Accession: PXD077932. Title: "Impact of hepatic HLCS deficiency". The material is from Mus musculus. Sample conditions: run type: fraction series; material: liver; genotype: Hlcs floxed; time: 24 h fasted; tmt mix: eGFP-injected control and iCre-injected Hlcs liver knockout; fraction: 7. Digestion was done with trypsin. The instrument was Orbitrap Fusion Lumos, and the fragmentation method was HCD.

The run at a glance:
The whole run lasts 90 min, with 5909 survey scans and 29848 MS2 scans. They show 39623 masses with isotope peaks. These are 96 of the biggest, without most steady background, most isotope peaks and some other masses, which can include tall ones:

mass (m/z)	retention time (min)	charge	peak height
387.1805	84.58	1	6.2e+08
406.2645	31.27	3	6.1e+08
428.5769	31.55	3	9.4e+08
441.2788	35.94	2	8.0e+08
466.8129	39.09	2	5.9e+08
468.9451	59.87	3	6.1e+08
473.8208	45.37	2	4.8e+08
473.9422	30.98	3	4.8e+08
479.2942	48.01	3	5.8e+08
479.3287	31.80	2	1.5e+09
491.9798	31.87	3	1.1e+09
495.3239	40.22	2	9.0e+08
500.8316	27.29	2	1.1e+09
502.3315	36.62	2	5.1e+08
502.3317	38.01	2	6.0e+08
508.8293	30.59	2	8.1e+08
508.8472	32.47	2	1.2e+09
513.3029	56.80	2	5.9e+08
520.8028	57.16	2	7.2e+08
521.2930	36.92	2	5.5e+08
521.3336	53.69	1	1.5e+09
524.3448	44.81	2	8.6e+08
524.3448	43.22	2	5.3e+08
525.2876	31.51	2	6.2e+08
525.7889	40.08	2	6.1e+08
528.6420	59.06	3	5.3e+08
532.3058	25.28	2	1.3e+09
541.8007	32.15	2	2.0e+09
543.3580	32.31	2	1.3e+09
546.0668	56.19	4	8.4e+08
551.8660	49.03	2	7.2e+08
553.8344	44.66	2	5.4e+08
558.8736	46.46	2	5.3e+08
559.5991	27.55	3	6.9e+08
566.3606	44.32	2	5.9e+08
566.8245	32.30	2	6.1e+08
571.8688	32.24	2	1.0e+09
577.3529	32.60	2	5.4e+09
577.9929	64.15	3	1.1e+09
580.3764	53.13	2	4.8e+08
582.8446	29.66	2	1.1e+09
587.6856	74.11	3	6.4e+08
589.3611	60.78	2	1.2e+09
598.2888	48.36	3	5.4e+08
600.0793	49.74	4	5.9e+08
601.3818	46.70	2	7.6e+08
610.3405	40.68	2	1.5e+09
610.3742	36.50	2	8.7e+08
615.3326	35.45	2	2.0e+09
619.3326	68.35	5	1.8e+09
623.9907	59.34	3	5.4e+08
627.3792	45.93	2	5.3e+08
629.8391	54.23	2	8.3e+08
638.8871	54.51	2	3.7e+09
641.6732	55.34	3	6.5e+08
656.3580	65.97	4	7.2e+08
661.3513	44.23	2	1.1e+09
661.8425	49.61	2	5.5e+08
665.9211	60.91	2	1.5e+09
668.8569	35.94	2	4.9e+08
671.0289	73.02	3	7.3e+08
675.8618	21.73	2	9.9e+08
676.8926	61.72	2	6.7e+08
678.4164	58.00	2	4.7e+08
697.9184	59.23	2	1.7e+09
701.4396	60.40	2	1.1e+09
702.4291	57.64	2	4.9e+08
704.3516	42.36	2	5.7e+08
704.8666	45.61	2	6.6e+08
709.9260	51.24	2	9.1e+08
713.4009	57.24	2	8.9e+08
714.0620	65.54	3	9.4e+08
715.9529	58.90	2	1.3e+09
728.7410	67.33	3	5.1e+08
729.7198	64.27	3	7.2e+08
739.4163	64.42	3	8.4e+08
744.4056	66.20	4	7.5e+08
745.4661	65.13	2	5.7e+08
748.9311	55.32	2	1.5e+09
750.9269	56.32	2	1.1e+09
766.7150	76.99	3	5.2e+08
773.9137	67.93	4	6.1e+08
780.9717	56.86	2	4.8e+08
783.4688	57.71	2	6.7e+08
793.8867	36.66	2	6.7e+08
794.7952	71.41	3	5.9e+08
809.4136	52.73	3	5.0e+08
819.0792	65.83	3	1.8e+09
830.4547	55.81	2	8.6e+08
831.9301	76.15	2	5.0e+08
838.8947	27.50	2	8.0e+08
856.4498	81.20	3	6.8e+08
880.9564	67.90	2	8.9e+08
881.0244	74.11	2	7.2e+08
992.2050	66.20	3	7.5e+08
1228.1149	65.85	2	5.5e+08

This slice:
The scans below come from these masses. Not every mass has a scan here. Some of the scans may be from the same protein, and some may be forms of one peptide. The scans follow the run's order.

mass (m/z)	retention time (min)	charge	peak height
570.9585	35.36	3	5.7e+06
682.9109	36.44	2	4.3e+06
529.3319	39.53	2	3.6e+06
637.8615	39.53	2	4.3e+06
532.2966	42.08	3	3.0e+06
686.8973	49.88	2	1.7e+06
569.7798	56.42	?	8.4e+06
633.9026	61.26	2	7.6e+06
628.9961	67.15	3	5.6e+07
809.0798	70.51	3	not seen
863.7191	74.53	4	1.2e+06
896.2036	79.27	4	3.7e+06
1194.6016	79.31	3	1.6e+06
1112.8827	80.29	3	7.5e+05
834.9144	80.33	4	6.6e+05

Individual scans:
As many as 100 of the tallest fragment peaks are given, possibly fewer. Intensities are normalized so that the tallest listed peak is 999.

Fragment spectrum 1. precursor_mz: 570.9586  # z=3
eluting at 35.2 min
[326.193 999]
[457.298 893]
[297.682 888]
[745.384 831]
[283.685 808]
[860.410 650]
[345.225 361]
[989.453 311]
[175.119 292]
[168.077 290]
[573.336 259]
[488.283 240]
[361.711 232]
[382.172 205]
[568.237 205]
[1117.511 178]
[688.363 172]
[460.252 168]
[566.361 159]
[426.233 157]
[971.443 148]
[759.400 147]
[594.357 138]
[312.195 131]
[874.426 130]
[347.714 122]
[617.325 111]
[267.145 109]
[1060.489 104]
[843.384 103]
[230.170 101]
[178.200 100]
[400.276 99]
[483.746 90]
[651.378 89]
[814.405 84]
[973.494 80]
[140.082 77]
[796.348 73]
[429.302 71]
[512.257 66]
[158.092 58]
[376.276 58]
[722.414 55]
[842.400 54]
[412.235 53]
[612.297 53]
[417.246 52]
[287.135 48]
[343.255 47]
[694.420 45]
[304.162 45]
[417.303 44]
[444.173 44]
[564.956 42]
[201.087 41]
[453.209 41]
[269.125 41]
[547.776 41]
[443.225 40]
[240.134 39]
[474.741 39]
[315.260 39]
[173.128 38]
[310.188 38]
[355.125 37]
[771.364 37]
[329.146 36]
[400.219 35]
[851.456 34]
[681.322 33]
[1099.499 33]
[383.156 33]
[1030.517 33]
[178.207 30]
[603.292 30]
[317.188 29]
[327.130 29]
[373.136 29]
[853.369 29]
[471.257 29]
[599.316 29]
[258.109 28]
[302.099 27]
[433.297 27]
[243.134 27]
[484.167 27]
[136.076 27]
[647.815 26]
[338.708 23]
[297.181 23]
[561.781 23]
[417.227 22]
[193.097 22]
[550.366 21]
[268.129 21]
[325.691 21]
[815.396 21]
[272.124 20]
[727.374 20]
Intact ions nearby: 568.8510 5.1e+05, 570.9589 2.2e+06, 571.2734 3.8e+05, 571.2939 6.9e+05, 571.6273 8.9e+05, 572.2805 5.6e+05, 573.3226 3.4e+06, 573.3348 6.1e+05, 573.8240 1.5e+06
Leading candidate: [+229.1629]-IGGHGAEDGAEALER
Confidence: 0.75
Assignments:
| m/z | ion |
|---|---|
| 158.092 | y1-17 |
| 175.119 | y1 |
| 201.087 | int AE |
| 230.170 | cleaved tag |
| 243.134 | int LE |
| 258.109 | int GAE |
| 272.124 | int AEA |
| 287.135 | y2-17 |
| 297.682 | b4^2 |
| 302.099 | int EDG |
| 304.162 | y2 |
| 315.260 | a1 |
| 317.188 | b5-18^2 |
| 326.193 | b5^2 |
| 329.146 | int GAEA |
| 343.255 | b1 |
| 361.711 | b6^2 |
| 373.136 | int GAED |
| 400.219 | y3-17 |
| 400.276 | b2 |
| 417.227 | b7-18^2 |
| 417.246 | y3 |
| 426.233 | b7^2 |
| 429.302 | a3 |
| 457.298 | b3 |
| 471.257 | y4-17 |
| 474.741 | b8-18^2 |
| 483.746 | b8^2 |
| 488.283 | y4 |
| 512.257 | b9^2 |
| 547.776 | b10^2 |
| 564.956 | precursor-18^3 |
| 566.361 | a4 |
| 594.357 | b4 |
| 599.316 | y5-18 |
| 603.292 | b11-18^2 |
| 612.297 | b11^2 |
| 617.325 | y5 |
| 647.815 | b12^2 |
| 651.378 | b5 |
| 688.363 | y6 |
| 694.420 | a6 |
| 722.414 | b6 |
| 727.374 | y7-18 |
| 745.384 | y7 |
| 842.400 | y8-18 |
| 843.384 | y8-17 |
| 851.456 | b7 |
| 860.410 | y8 |
| 971.443 | y9-18 |
| 989.453 | y9 |
| 1060.489 | y10 |
| 1099.499 | y11-18 |
| 1117.511 | y11 |

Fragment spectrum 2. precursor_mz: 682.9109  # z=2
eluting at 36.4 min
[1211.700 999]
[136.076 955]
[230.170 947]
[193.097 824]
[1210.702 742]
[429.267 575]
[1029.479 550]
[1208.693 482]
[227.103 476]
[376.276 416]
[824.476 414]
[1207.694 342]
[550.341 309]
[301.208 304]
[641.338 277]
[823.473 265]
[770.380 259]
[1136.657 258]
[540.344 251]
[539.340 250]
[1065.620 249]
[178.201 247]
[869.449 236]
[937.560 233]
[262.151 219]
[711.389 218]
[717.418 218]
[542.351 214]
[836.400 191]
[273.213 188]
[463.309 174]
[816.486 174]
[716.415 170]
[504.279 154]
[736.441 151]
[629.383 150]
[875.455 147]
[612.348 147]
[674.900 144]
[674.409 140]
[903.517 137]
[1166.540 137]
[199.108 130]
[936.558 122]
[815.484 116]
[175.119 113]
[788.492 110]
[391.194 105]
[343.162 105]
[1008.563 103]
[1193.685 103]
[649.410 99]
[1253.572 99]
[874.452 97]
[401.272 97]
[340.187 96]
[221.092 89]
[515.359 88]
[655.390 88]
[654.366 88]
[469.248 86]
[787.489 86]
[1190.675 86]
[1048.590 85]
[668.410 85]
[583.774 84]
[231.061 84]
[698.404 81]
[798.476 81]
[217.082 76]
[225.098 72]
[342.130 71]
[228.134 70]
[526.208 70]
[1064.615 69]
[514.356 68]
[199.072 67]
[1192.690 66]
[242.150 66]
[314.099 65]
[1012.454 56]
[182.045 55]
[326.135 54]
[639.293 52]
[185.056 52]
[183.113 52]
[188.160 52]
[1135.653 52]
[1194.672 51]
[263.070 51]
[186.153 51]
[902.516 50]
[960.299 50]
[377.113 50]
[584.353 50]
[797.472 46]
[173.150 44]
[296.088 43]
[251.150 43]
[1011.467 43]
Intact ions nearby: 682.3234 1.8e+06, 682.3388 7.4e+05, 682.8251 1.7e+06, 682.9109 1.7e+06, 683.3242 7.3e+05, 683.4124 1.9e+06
Leading candidate: [+229.1629]-AQLSSVSSK[+229.1629]
Confidence: 0.99
Assignments:
| m/z | ion |
|---|---|
| 230.170 | cleaved tag |
| 273.213 | a1 |
| 301.208 | b1 |
| 376.276 | y1 |
| 401.272 | a2 |
| 429.267 | b2 |
| 463.309 | y2 |
| 514.356 | a3 |
| 542.351 | b3 |
| 550.341 | y3 |
| 629.383 | b4 |
| 649.410 | y4 |
| 698.404 | b5-18 |
| 716.415 | b5 |
| 736.441 | y5 |
| 787.489 | a6 |
| 797.472 | b6-18 |
| 815.484 | b6 |
| 823.473 | y6 |
| 902.516 | b7 |
| 936.558 | y7 |
| 1064.615 | y8 |

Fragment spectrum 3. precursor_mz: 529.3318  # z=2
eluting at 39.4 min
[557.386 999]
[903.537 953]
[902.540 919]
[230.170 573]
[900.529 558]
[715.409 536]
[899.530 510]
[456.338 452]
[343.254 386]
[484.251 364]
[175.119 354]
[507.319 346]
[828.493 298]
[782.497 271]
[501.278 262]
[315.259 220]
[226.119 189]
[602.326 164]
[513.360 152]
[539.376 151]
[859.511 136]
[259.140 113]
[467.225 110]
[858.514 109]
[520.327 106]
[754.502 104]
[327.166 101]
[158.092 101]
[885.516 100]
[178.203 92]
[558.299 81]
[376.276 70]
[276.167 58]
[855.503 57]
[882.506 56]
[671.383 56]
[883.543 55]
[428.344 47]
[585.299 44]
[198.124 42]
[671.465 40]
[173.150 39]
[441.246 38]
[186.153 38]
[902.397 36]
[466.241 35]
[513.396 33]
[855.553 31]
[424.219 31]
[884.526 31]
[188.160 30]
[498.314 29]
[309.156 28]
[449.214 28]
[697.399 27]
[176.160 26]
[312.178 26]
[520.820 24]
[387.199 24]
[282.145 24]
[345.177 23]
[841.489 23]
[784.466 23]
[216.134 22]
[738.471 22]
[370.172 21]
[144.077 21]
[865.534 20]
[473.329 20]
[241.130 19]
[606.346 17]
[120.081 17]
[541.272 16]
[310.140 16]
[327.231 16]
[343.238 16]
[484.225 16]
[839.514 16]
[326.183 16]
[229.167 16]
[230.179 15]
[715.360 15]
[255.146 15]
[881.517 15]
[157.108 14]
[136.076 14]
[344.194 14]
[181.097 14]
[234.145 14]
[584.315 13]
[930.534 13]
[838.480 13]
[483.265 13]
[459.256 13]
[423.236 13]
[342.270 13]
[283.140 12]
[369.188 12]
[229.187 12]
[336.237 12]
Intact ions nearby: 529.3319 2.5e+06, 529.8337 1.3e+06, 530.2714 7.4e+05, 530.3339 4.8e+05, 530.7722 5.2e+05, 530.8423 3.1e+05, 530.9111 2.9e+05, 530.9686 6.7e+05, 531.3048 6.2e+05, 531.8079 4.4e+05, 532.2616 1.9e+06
Leading candidate: [+229.1629]-LLTPQTR
Confidence: 0.98
Assignments:
| m/z | ion |
|---|---|
| 157.108 | y1-18 |
| 158.092 | y1-17 |
| 175.119 | y1 |
| 198.124 | int PQ-28 |
| 226.119 | int PQ |
| 230.170 | cleaved tag |
| 259.140 | y2-17 |
| 276.167 | y2 |
| 309.156 | int TPQ-18 |
| 315.259 | a1 |
| 327.166 | int TPQ |
| 343.254 | b1 |
| 387.199 | y3-17 |
| 428.344 | a2 |
| 456.338 | b2 |
| 483.265 | y4-18 |
| 484.251 | y4-17 |
| 501.278 | y4 |
| 520.327 | precursor-18^2 |
| 520.820 | precursor-17^2 |
| 539.376 | b3-18 |
| 557.386 | b3 |
| 584.315 | y5-18 |
| 585.299 | y5-17 |
| 602.326 | y5 |
| 697.399 | y6-18 |
| 715.409 | y6 |
| 754.502 | a5 |
| 782.497 | b5 |
| 855.553 | a6 |
| 865.534 | b6-18 |
| 883.543 | b6 |

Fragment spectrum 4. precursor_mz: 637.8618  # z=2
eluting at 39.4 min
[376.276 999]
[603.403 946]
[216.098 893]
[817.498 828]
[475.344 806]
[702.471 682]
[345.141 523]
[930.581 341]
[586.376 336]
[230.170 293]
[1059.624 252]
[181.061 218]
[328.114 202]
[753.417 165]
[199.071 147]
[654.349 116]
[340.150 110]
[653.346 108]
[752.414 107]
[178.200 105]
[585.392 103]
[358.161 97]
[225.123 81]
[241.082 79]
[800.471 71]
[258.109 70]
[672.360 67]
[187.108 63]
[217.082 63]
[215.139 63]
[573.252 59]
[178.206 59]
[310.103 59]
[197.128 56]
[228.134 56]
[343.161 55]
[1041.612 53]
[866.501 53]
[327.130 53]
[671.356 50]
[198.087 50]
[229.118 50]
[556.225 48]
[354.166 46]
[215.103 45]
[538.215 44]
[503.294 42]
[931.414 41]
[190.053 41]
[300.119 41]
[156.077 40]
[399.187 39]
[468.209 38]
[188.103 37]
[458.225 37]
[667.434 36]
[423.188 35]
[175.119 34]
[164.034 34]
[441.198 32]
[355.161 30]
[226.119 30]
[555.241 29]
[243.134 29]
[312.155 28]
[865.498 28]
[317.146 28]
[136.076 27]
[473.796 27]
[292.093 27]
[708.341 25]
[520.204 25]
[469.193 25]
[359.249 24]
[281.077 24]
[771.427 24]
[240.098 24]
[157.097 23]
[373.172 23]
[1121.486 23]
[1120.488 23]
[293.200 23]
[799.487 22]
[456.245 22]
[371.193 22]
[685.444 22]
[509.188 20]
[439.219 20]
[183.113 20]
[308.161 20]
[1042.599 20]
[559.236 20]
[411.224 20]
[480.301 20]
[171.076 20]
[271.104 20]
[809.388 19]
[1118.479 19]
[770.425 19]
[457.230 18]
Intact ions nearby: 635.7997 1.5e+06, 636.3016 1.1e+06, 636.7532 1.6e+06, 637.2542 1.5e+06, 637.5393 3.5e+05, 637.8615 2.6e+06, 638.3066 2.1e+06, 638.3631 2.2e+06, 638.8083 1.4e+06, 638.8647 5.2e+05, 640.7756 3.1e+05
Leading candidate: SQELDVQVK[+229.1629]
Confidence: 0.99
Assignments:
| m/z | ion |
|---|---|
| 187.108 | int DV-28 |
| 188.103 | a2 |
| 198.087 | b2-18 |
| 199.071 | b2-17 |
| 215.103 | int DV |
| 215.139 | int EL-28 |
| 216.098 | b2 |
| 225.123 | int EL-18 |
| 228.134 | int VQ |
| 229.118 | int LD |
| 230.170 | cleaved tag |
| 240.098 | int QE-18 |
| 243.134 | int EL |
| 258.109 | int QE |
| 317.146 | a3 |
| 327.130 | b3-18 |
| 328.114 | b3-17 |
| 340.150 | int ELD-18 |
| 343.161 | int DVQ |
| 345.141 | b3 |
| 358.161 | int ELD |
| 359.249 | y1-17 |
| 371.193 | int QEL |
| 376.276 | y1 |
| 441.198 | b4-17 |
| 456.245 | int LDVQ |
| 457.230 | int ELDV |
| 458.225 | b4 |
| 475.344 | y2 |
| 555.241 | b5-18 |
| 556.225 | b5-17 |
| 573.252 | b5 |
| 585.392 | y3-18 |
| 586.376 | y3-17 |
| 603.403 | y3 |
| 685.444 | y4-17 |
| 702.471 | y4 |
| 799.487 | y5-18 |
| 800.471 | y5-17 |
| 817.498 | y5 |
| 930.581 | y6 |
| 1041.612 | y7-18 |
| 1042.599 | y7-17 |
| 1059.624 | y7 |

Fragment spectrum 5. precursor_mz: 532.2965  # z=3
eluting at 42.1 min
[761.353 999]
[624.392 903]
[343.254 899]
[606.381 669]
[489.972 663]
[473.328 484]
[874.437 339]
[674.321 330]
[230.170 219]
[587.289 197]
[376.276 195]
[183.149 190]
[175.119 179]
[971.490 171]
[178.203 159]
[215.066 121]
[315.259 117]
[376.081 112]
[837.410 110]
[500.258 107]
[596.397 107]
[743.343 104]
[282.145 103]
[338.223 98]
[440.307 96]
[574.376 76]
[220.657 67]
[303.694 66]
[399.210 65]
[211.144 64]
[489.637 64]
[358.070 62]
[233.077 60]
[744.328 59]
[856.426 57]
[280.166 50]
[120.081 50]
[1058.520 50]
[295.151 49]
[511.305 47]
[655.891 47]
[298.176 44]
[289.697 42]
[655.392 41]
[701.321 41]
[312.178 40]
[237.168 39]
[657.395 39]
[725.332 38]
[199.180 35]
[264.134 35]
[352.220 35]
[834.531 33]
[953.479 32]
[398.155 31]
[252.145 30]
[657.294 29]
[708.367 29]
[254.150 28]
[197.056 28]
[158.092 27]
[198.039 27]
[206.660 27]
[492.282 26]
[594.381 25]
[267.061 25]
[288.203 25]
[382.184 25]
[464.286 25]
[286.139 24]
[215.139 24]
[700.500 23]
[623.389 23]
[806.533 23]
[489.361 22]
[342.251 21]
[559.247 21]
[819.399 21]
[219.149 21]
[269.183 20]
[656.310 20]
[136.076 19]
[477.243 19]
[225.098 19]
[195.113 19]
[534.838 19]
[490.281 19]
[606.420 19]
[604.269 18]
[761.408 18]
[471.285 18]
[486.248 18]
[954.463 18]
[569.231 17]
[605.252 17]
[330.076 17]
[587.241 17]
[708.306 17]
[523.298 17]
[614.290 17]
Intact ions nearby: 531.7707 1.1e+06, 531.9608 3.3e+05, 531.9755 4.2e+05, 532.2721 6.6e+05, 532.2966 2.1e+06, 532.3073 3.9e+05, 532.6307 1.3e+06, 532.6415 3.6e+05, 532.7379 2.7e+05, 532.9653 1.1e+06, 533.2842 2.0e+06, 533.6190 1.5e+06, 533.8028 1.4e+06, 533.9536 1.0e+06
Leading candidate: [+229.1629]-LPPSPLSSSTSHR
Confidence: 0.99
Assignments:
| m/z | ion |
|---|---|
| 158.092 | y1-17 |
| 175.119 | y1 |
| 183.149 | int PL-28 |
| 195.113 | int PP |
| 211.144 | int PL |
| 225.098 | int SH |
| 230.170 | cleaved tag |
| 264.134 | int PPS-18 |
| 280.166 | int SPL-18 |
| 282.145 | int PPS |
| 295.151 | y2-17 |
| 298.176 | int SPL |
| 312.178 | y2 |
| 315.259 | a1 |
| 343.254 | b1 |
| 382.184 | y3-17 |
| 399.210 | y3 |
| 440.307 | b2 |
| 477.243 | y9-18^2 |
| 486.248 | y9^2 |
| 492.282 | int PPSPL |
| 500.258 | y4 |
| 587.289 | y5 |
| 596.397 | a4 |
| 606.381 | b4-18 |
| 624.392 | b4 |
| 656.310 | y6-18 |
| 657.294 | y6-17 |
| 674.321 | y6 |
| 743.343 | y7-18 |
| 744.328 | y7-17 |
| 761.353 | y7 |
| 806.533 | a6 |
| 834.531 | b6 |
| 856.426 | y8-18 |
| 874.437 | y8 |
| 953.479 | y9-18 |
| 954.463 | y9-17 |
| 971.490 | y9 |
| 1058.520 | y10 |

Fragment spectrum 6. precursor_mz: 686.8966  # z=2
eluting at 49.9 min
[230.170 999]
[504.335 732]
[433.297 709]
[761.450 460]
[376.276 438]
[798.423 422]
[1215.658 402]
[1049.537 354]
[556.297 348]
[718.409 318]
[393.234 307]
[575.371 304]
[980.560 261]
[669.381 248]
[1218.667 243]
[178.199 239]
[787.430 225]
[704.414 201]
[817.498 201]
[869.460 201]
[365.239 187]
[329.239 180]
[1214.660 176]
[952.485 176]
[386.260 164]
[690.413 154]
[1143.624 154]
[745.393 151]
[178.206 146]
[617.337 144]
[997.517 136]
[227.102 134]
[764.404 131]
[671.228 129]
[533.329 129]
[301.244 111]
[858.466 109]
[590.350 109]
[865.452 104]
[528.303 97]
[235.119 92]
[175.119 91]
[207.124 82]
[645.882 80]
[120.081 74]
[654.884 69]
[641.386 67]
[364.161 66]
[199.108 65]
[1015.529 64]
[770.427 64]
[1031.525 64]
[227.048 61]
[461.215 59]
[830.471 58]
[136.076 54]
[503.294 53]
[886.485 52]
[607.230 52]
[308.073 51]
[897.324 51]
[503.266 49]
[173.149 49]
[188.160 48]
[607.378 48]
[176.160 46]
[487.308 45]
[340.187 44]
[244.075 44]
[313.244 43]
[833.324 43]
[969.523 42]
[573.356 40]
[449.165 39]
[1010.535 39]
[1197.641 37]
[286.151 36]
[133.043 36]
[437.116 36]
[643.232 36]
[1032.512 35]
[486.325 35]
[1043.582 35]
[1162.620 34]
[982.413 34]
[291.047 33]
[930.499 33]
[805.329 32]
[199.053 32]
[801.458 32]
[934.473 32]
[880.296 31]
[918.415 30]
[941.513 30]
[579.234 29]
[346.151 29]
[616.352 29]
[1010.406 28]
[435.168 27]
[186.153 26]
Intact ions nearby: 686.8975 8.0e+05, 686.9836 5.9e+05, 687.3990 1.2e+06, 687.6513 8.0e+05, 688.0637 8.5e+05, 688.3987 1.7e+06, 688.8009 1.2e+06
Leading candidate: [+229.1629]-YYLEAQK[+229.1629]
Confidence: 0.99
Assignments:
| m/z | ion |
|---|---|
| 136.076 | imm. Y |
| 230.170 | cleaved tag |
| 365.239 | a1 |
| 376.276 | y1 |
| 393.234 | b1 |
| 486.325 | y2-18 |
| 487.308 | y2-17 |
| 504.335 | y2 |
| 528.303 | a2 |
| 556.297 | b2 |
| 575.371 | y3 |
| 641.386 | a3 |
| 669.381 | b3 |
| 704.414 | y4 |
| 770.427 | a4 |
| 798.423 | b4 |
| 817.498 | y5 |
| 869.460 | b5 |
| 969.523 | a6 |
| 980.560 | y6 |
| 997.517 | b6 |

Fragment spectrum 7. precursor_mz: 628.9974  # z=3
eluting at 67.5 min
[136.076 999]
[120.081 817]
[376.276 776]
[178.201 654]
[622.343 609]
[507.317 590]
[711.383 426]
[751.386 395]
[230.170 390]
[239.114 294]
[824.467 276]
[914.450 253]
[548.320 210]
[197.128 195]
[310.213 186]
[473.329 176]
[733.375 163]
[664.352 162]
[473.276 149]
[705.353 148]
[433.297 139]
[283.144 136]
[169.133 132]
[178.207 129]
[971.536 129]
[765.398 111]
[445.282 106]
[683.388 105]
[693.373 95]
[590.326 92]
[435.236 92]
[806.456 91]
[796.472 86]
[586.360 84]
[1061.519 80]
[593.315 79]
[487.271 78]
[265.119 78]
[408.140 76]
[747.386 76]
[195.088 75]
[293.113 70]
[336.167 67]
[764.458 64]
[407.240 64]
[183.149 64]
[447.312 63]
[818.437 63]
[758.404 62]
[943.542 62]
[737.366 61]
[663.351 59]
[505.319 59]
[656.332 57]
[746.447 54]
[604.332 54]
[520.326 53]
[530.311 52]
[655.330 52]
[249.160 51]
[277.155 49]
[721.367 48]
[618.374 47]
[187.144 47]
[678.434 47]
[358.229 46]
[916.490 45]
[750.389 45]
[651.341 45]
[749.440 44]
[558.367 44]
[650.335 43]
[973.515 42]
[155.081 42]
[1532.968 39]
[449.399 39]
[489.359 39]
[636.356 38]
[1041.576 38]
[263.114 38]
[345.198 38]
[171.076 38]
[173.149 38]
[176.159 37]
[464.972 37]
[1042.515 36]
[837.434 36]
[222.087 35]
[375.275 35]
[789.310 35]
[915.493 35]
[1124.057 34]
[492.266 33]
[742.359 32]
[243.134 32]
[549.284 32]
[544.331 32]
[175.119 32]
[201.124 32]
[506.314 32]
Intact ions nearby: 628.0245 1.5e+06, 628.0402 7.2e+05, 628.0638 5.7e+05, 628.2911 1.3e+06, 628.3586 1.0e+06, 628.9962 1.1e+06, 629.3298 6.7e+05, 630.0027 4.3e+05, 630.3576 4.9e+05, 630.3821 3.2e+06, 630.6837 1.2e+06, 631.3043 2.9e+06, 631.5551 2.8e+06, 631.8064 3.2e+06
Leading candidate: THPVLYLFYEDMK[+229.1629]
Confidence: 0.99
Assignments:
| m/z | ion |
|---|---|
| 120.081 | imm. F |
| 136.076 | imm. Y |
| 169.133 | int PV-28 |
| 197.128 | int PV |
| 230.170 | cleaved tag |
| 239.114 | b2 |
| 249.160 | int LY-28 |
| 265.119 | int YE-28 |
| 277.155 | int LY |
| 293.113 | int YE |
| 310.213 | int PVL |
| 336.167 | b3 |
| 376.276 | y1 |
| 407.240 | a4 |
| 408.140 | int YED |
| 435.236 | b4 |
| 473.276 | int PVLY |
| 507.317 | y2 |
| 520.326 | a5 |
| 530.311 | b5-18 |
| 548.320 | b5 |
| 586.360 | int PVLYL |
| 604.332 | y3-18 |
| 622.343 | y3 |
| 683.388 | a6 |
| 693.373 | b6-18 |
| 711.383 | b6 |
| 733.375 | y4-18 |
| 751.386 | y4 |
| 796.472 | a7 |
| 806.456 | b7-18 |
| 824.467 | b7 |
| 914.450 | y5 |
| 943.542 | a8 |
| 971.536 | b8 |
| 1061.519 | y6 |

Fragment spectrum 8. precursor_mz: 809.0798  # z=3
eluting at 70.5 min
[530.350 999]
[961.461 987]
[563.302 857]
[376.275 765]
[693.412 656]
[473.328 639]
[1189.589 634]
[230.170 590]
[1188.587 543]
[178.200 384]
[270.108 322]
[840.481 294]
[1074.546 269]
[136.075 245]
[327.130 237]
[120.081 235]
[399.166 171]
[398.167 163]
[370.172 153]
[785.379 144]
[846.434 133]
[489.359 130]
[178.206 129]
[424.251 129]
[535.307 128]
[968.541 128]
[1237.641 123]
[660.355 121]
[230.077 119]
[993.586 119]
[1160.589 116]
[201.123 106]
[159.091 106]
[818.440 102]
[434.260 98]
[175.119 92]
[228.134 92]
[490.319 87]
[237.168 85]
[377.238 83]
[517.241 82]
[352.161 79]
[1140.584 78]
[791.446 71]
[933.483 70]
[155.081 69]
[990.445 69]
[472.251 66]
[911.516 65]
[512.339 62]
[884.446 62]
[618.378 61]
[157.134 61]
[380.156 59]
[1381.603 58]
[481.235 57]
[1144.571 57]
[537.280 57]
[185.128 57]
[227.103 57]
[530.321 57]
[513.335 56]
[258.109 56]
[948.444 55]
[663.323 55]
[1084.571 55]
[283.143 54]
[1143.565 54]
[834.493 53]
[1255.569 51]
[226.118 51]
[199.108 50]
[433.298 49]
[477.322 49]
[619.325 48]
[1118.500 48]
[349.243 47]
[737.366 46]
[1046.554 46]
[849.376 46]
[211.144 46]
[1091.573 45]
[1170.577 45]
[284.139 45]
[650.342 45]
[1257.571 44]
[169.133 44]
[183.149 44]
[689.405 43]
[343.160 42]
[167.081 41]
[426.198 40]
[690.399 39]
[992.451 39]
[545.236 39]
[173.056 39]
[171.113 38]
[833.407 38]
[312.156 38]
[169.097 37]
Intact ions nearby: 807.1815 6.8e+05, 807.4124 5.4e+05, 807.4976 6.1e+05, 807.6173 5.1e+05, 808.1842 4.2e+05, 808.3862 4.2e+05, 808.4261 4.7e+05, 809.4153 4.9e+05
Leading candidate: [+229.1629]-FGEPWDLNPGDGAFYGPK[+229.1629]
Confidence: 0.99
Assignments:
| m/z | ion |
|---|---|
| 120.081 | imm. F |
| 136.075 | imm. Y |
| 155.081 | int PG |
| 159.091 | imm. W |
| 173.056 | int GD |
| 199.108 | int EP-28 |
| 227.103 | int EP |
| 228.134 | int LN |
| 230.077 | int GDG |
| 230.170 | cleaved tag |
| 237.168 | y2^2 |
| 270.108 | int PGD |
| 284.139 | int PW |
| 327.130 | int PGDG |
| 343.160 | int DLN |
| 349.243 | a1 |
| 376.275 | y1 |
| 377.238 | b1 |
| 398.167 | int PGDGA |
| 399.166 | int PWD |
| 434.260 | b2 |
| 473.328 | y2 |
| 512.339 | y3-18 |
| 530.350 | y3 |
| 535.307 | a3 |
| 545.236 | int PGDGAF |
| 563.302 | b3 |
| 619.325 | y10^2 |
| 660.355 | b4 |
| 693.412 | y4 |
| 818.440 | a5 |
| 840.481 | y5 |
| 846.434 | b5 |
| 911.516 | y6 |
| 961.461 | b6 |
| 968.541 | y7 |
| 1046.554 | a7 |
| 1074.546 | b7 |
| 1140.584 | y9 |
| 1160.589 | a8 |
| 1170.577 | b8-18 |
| 1188.587 | b8 |
| 1189.589 | b8 M+1 |
| 1237.641 | y10 |

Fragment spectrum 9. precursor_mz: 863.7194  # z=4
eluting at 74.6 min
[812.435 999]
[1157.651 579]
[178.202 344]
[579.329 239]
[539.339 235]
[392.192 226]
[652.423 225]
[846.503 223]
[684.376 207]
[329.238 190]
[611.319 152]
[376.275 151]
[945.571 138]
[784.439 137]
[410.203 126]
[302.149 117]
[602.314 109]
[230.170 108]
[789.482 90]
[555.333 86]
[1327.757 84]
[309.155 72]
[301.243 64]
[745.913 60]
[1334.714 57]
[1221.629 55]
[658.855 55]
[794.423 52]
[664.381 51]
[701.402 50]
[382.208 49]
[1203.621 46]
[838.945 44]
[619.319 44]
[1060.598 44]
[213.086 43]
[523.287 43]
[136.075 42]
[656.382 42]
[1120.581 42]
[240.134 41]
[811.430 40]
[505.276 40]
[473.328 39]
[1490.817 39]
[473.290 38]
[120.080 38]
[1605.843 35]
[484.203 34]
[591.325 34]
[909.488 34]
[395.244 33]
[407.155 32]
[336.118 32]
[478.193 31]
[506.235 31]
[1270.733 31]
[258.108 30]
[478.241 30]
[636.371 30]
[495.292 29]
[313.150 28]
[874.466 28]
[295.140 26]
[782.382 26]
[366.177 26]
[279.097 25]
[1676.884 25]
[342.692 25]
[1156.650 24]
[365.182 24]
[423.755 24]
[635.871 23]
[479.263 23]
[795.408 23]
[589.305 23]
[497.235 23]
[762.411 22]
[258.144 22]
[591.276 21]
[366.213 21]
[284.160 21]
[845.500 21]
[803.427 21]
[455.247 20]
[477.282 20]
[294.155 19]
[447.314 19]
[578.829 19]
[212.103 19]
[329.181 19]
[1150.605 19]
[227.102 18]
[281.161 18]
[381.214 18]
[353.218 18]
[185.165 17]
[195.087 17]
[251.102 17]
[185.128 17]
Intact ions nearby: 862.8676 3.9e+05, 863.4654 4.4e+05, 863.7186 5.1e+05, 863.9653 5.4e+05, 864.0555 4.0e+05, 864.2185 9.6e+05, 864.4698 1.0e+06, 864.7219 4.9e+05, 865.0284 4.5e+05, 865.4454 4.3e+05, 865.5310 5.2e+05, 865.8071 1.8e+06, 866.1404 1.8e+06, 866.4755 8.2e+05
Leading candidate: [+229.1629]-VPEEQPPNTLIGSLAADYGLPDVGHLYK[+229.1629]
Confidence: 0.99
Assignments:
| m/z | ion |
|---|---|
| 136.075 | imm. Y |
| 185.128 | int LA |
| 195.087 | int GH |
| 212.103 | int PN |
| 213.086 | int PD |
| 227.102 | int PE |
| 230.170 | cleaved tag |
| 240.134 | int IGS-18 |
| 251.102 | int DY-28 |
| 258.108 | int EQ |
| 258.144 | int IGS |
| 279.097 | int DY |
| 294.155 | int VGH |
| 295.140 | int PNT-18 |
| 301.243 | a1 |
| 309.155 | int PPN |
| 313.150 | int PNT |
| 329.181 | int NTL |
| 329.238 | b1 |
| 336.118 | int DYG |
| 376.275 | y1 |
| 395.244 | y4^2 |
| 407.155 | int ADYG |
| 410.203 | int PPNT |
| 423.755 | y5^2 |
| 473.290 | y6^2 |
| 484.203 | int PEEQ |
| 506.235 | int PDVGH |
| 523.287 | int PPNTL |
| 539.339 | y2 |
| 555.333 | b3 |
| 579.329 | y8^2 |
| 619.319 | int PDVGHL |
| 635.871 | y9^2 |
| 636.371 | int PPNTLI |
| 652.423 | y3 |
| 656.382 | a4 |
| 664.381 | y10^2 |
| 684.376 | b4 |
| 745.913 | y11^2 |
| 784.439 | a5 |
| 789.482 | y4 |
| 794.423 | b5-18 |
| 795.408 | b5-17 |
| 803.427 | y12^2 |
| 812.435 | b5 |
| 838.945 | y13^2 |
| 846.503 | y5 |
| 874.466 | y14^2 |
| 909.488 | b6 |
| 945.571 | y6 |
| 1060.598 | y7 |
| 1120.581 | b8 |
| 1157.651 | y8 |
| 1203.621 | b9-18 |
| 1221.629 | b9 |
| 1270.733 | y9 |
| 1327.757 | y10 |
| 1334.714 | b10 |
| 1490.817 | y11 |
| 1605.843 | y12 |
| 1676.884 | y13 |

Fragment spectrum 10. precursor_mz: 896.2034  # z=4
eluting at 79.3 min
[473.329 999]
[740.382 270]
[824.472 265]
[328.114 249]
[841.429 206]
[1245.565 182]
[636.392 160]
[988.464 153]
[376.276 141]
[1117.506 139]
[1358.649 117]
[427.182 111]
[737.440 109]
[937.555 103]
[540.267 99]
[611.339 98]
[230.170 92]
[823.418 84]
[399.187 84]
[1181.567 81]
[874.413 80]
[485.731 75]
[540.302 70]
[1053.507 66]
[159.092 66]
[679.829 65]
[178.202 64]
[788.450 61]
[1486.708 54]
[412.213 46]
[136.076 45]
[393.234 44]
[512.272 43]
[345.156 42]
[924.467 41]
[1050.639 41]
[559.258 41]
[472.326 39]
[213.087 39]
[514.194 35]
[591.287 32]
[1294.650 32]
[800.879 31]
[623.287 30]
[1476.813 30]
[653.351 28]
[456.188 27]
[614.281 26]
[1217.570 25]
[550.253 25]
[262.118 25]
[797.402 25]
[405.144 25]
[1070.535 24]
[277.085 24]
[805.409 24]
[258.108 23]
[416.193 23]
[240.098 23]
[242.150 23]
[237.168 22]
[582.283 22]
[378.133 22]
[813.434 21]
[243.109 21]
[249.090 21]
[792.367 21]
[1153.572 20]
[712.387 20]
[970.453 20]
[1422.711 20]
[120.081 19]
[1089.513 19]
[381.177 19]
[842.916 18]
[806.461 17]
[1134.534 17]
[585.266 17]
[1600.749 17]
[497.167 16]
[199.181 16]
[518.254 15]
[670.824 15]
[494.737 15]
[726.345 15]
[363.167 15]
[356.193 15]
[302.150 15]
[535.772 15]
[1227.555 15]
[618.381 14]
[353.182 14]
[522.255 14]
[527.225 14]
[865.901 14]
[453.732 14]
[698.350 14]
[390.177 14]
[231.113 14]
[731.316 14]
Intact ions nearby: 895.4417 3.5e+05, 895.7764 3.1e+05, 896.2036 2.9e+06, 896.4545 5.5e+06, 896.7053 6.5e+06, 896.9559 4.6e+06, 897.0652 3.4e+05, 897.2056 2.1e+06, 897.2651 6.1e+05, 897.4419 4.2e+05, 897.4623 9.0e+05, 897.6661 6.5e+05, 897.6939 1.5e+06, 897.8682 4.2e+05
Leading candidate: [+229.1629]-YFAETM[+15.9949]EQLQNFTAWPDDVLISTYPK[+229.1629]
Confidence: 0.99
Assignments:
| m/z | ion |
|---|---|
| 120.081 | imm. F |
| 136.076 | imm. Y |
| 159.092 | imm. W |
| 213.087 | int PD |
| 230.170 | cleaved tag |
| 237.168 | y2^2 |
| 240.098 | int EQ-18 |
| 242.150 | int QL |
| 243.109 | int QN |
| 249.090 | int TM[+15.9949] |
| 258.108 | int EQ |
| 262.118 | int NF |
| 277.085 | int M[+15.9949]E |
| 328.114 | int PDD |
| 345.156 | int NFT-18 |
| 356.193 | int LQN |
| 363.167 | int NFT |
| 376.276 | y1 |
| 378.133 | int ETM[+15.9949] |
| 390.177 | int QNF |
| 393.234 | b1 |
| 405.144 | int M[+15.9949]EQ |
| 427.182 | int PDDV |
| 473.329 | y2 |
| 514.194 | int WPDD |
| 540.267 | int PDDVL |
| 540.302 | b2 |
| 611.339 | b3 |
| 618.381 | y3-18 |
| 636.392 | y3 |
| 653.351 | int PDDVLI |
| 712.387 | a4 |
| 737.440 | y4 |
| 740.382 | b4 |
| 806.461 | y5-18 |
| 813.434 | a5 |
| 823.418 | b5-18 |
| 824.472 | y5 |
| 841.429 | b5 |
| 924.467 | b6-64 |
| 937.555 | y6 |
| 970.453 | b6-18 |
| 988.464 | b6 |
| 1050.639 | y7 |
| 1053.507 | b7-64 |
| 1089.513 | a7 |
| 1117.506 | b7 |
| 1181.567 | b8-64 |
| 1217.570 | a8 |
| 1227.555 | b8-18 |
| 1245.565 | b8 |
| 1294.650 | b9-64 |
| 1358.649 | b9 |
| 1422.711 | b10-64 |
| 1476.813 | y11 |
| 1486.708 | b10 |
| 1600.749 | b11 |

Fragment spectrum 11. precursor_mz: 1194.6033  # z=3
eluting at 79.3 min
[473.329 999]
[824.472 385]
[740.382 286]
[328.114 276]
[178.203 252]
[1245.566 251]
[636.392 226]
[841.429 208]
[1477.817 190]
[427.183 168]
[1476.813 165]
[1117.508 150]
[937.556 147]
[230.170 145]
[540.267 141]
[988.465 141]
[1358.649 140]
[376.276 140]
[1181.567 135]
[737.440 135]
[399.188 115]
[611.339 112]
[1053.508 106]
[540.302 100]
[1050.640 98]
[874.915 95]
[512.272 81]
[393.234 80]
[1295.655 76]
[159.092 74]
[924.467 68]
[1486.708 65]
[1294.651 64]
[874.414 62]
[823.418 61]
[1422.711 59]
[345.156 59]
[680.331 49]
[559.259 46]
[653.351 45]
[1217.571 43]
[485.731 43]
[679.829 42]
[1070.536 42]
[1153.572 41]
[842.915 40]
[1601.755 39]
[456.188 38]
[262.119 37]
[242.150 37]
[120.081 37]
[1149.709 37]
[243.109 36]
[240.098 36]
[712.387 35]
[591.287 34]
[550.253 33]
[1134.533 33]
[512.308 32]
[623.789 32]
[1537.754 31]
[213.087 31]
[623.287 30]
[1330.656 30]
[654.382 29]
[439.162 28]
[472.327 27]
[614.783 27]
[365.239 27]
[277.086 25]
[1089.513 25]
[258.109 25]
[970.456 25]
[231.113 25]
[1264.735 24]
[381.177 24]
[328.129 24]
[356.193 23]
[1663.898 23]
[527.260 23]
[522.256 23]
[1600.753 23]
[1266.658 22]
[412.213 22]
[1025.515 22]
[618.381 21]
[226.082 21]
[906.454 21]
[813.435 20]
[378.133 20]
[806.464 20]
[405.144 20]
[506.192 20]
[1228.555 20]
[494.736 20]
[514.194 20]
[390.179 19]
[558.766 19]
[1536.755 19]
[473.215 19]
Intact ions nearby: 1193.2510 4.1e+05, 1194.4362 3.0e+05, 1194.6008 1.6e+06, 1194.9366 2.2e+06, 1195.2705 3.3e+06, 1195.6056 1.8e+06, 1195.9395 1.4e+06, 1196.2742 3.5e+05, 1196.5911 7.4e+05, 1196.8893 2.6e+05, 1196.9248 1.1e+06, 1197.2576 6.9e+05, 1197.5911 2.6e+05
The same neutral mass as scan 10, in a different charge state and at about the same time. Recurring here: that scan's y1, y2, y3, y4, y5, y6, y7 and y11.
Leading candidate: [+229.1629]-YFAETM[+15.9949]EQLQNFTAWPDDVLISTYPK[+229.1629]
Confidence: 0.99
Assignments:
| m/z | ion |
|---|---|
| 120.081 | imm. F |
| 159.092 | imm. W |
| 213.087 | int PD |
| 230.170 | cleaved tag |
| 240.098 | int EQ-18 |
| 242.150 | int QL |
| 243.109 | int QN |
| 258.109 | int EQ |
| 262.119 | int NF |
| 277.086 | int M[+15.9949]E |
| 328.114 | int PDD |
| 356.193 | int LQN |
| 365.239 | a1 |
| 376.276 | y1 |
| 378.133 | int ETM[+15.9949] |
| 390.179 | int QNF |
| 393.234 | b1 |
| 405.144 | int M[+15.9949]EQ |
| 427.183 | int PDDV |
| 473.329 | y2 |
| 506.192 | int TM[+15.9949]EQ |
| 512.308 | a2 |
| 514.194 | int WPDD |
| 540.267 | int PDDVL |
| 540.302 | b2 |
| 611.339 | b3 |
| 618.381 | y3-18 |
| 636.392 | y3 |
| 653.351 | int PDDVLI |
| 712.387 | a4 |
| 737.440 | y4 |
| 740.382 | b4 |
| 806.464 | y5-18 |
| 813.435 | a5 |
| 823.418 | b5-18 |
| 824.472 | y5 |
| 841.429 | b5 |
| 924.467 | b6-64 |
| 937.556 | y6 |
| 970.456 | b6-18 |
| 988.465 | b6 |
| 1050.640 | y7 |
| 1053.508 | b7-64 |
| 1089.513 | a7 |
| 1117.508 | b7 |
| 1149.709 | y8 |
| 1181.567 | b8-64 |
| 1217.571 | a8 |
| 1245.566 | b8 |
| 1264.735 | y9 |
| 1294.651 | b9-64 |
| 1295.655 | b9-64 M+1 |
| 1330.656 | a9 |
| 1358.649 | b9 |
| 1422.711 | b10-64 |
| 1476.813 | y11 |
| 1477.817 | y11 M+1 |
| 1486.708 | b10 |
| 1536.755 | b11-64 |
| 1537.754 | b11-64 M+1 |
| 1600.753 | b11 |
| 1601.755 | b11 M+1 |

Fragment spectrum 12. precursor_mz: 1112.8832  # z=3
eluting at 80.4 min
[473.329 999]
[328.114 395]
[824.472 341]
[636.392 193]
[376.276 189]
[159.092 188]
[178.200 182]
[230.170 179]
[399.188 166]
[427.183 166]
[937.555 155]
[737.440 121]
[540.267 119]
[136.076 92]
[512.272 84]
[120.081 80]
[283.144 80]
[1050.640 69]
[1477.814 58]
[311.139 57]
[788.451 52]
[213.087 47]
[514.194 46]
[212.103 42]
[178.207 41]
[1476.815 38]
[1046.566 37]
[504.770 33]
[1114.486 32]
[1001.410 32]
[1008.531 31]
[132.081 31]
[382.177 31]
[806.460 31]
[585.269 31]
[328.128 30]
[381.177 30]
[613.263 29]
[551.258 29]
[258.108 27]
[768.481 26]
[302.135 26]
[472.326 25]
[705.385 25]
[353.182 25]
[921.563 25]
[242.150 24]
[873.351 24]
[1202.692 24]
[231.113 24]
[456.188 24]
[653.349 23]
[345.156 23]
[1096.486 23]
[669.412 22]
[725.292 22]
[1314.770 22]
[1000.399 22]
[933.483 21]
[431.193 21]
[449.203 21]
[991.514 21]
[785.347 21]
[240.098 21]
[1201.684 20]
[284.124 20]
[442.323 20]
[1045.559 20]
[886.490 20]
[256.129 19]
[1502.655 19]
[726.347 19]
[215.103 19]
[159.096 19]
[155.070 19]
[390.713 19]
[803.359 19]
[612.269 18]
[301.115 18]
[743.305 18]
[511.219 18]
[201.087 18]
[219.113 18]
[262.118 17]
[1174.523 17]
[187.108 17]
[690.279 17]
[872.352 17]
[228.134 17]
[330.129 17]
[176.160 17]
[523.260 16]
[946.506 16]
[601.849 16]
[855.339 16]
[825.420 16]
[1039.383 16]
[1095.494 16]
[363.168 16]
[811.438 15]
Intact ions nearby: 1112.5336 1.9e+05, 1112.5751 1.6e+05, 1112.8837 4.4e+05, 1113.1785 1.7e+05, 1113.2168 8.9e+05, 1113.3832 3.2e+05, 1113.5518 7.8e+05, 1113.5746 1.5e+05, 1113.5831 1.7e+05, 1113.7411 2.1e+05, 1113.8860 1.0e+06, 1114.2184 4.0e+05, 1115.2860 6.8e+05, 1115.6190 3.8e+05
Relative to scan 10, the neutral mass is about 245.16 Da lighter. Shared peaks include that scan's y1, y2, y3, y4, y5, y6, y7 and y11. Shifted by that mass: scan 10's b6 to 743.305, b7 to 872.352, b8 to 1000.399.
Leading candidate: YFAETMEQLQNFTAWPDDVLISTYPK[+229.1629]
Confidence: 0.99
Assignments:
| m/z | ion |
|---|---|
| 120.081 | imm. F |
| 136.076 | imm. Y |
| 159.092 | imm. W |
| 187.108 | int DV-28 |
| 201.087 | int AE |
| 213.087 | int PD |
| 215.103 | int DV |
| 219.113 | int FA |
| 230.170 | cleaved tag |
| 240.098 | int EQ-18 |
| 242.150 | int QL |
| 258.108 | int EQ |
| 262.118 | int NF |
| 283.144 | a2 |
| 284.124 | int AET-18 |
| 302.135 | int AET |
| 311.139 | b2 |
| 328.114 | int PDD |
| 330.129 | int DDV |
| 345.156 | int NFT-18 |
| 363.168 | int NFT |
| 376.276 | y1 |
| 382.177 | b3 |
| 427.183 | int PDDV |
| 449.203 | int FAET |
| 473.329 | y2 |
| 511.219 | b4 |
| 514.194 | int WPDD |
| 540.267 | int PDDVL |
| 612.269 | b5 |
| 636.392 | y3 |
| 653.349 | int PDDVLI |
| 725.292 | b6-18 |
| 737.440 | y4 |
| 743.305 | b6 |
| 806.460 | y5-18 |
| 824.472 | y5 |
| 872.352 | b7 |
| 937.555 | y6 |
| 1000.399 | b8 |
| 1050.640 | y7 |
| 1476.815 | y11 |
| 1477.814 | y11 M+1 |
| 1502.655 | b12 |

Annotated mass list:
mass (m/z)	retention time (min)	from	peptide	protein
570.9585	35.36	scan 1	[+229.1629]-IGGHGAEDGAEALER (uncertain)	-
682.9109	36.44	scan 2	[+229.1629]-AQLSSVSSK[+229.1629]	Zc3hav1
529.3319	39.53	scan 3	[+229.1629]-LLTPQTR	Pcdh1
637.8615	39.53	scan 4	SQELDVQVK[+229.1629]	Esyt1
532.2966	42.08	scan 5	[+229.1629]-LPPSPLSSSTSHR	Zc3hav1
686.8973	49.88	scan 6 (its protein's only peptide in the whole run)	[+229.1629]-YYLEAQK[+229.1629]	Etnk2 (rests on one peptide)
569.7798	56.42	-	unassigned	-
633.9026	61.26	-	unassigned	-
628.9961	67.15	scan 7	THPVLYLFYEDMK[+229.1629]	Sult1a1
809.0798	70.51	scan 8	[+229.1629]-FGEPWDLNPGDGAFYGPK[+229.1629]	Tars2
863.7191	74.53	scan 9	[+229.1629]-VPEEQPPNTLIGSLAADYGLPDVGHLYK[+229.1629]	Pcdh1
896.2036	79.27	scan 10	[+229.1629]-YFAETM[+15.9949]EQLQNFTAWPDDVLISTYPK[+229.1629]	Sult1a1
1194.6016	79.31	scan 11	[+229.1629]-YFAETM[+15.9949]EQLQNFTAWPDDVLISTYPK[+229.1629]	Sult1a1
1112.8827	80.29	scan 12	YFAETMEQLQNFTAWPDDVLISTYPK[+229.1629]	Sult1a1
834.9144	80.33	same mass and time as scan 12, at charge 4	YFAETMEQLQNFTAWPDDVLISTYPK[+229.1629]	Sult1a1

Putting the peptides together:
- Scans 2 and 5: 2 peptides of Zinc finger CCCH-type antiviral protein 1 (Zc3hav1, Q3UPF5). These scans cover residues 303-311 and 535-547 of its 946 residues.
- Scans 3 and 9: 2 peptides of Protocadherin 1 (Pcdh1, Q8CFX3). These scans cover residues 42-69 and 703-709 of its 1038 residues.
- Scans 7, 10, 11 and 12: 2 peptides of Sulfotransferase 1A1 (Sult1a1, P52840). These scans cover residues 19-44 and 181-193 of its 291 residues.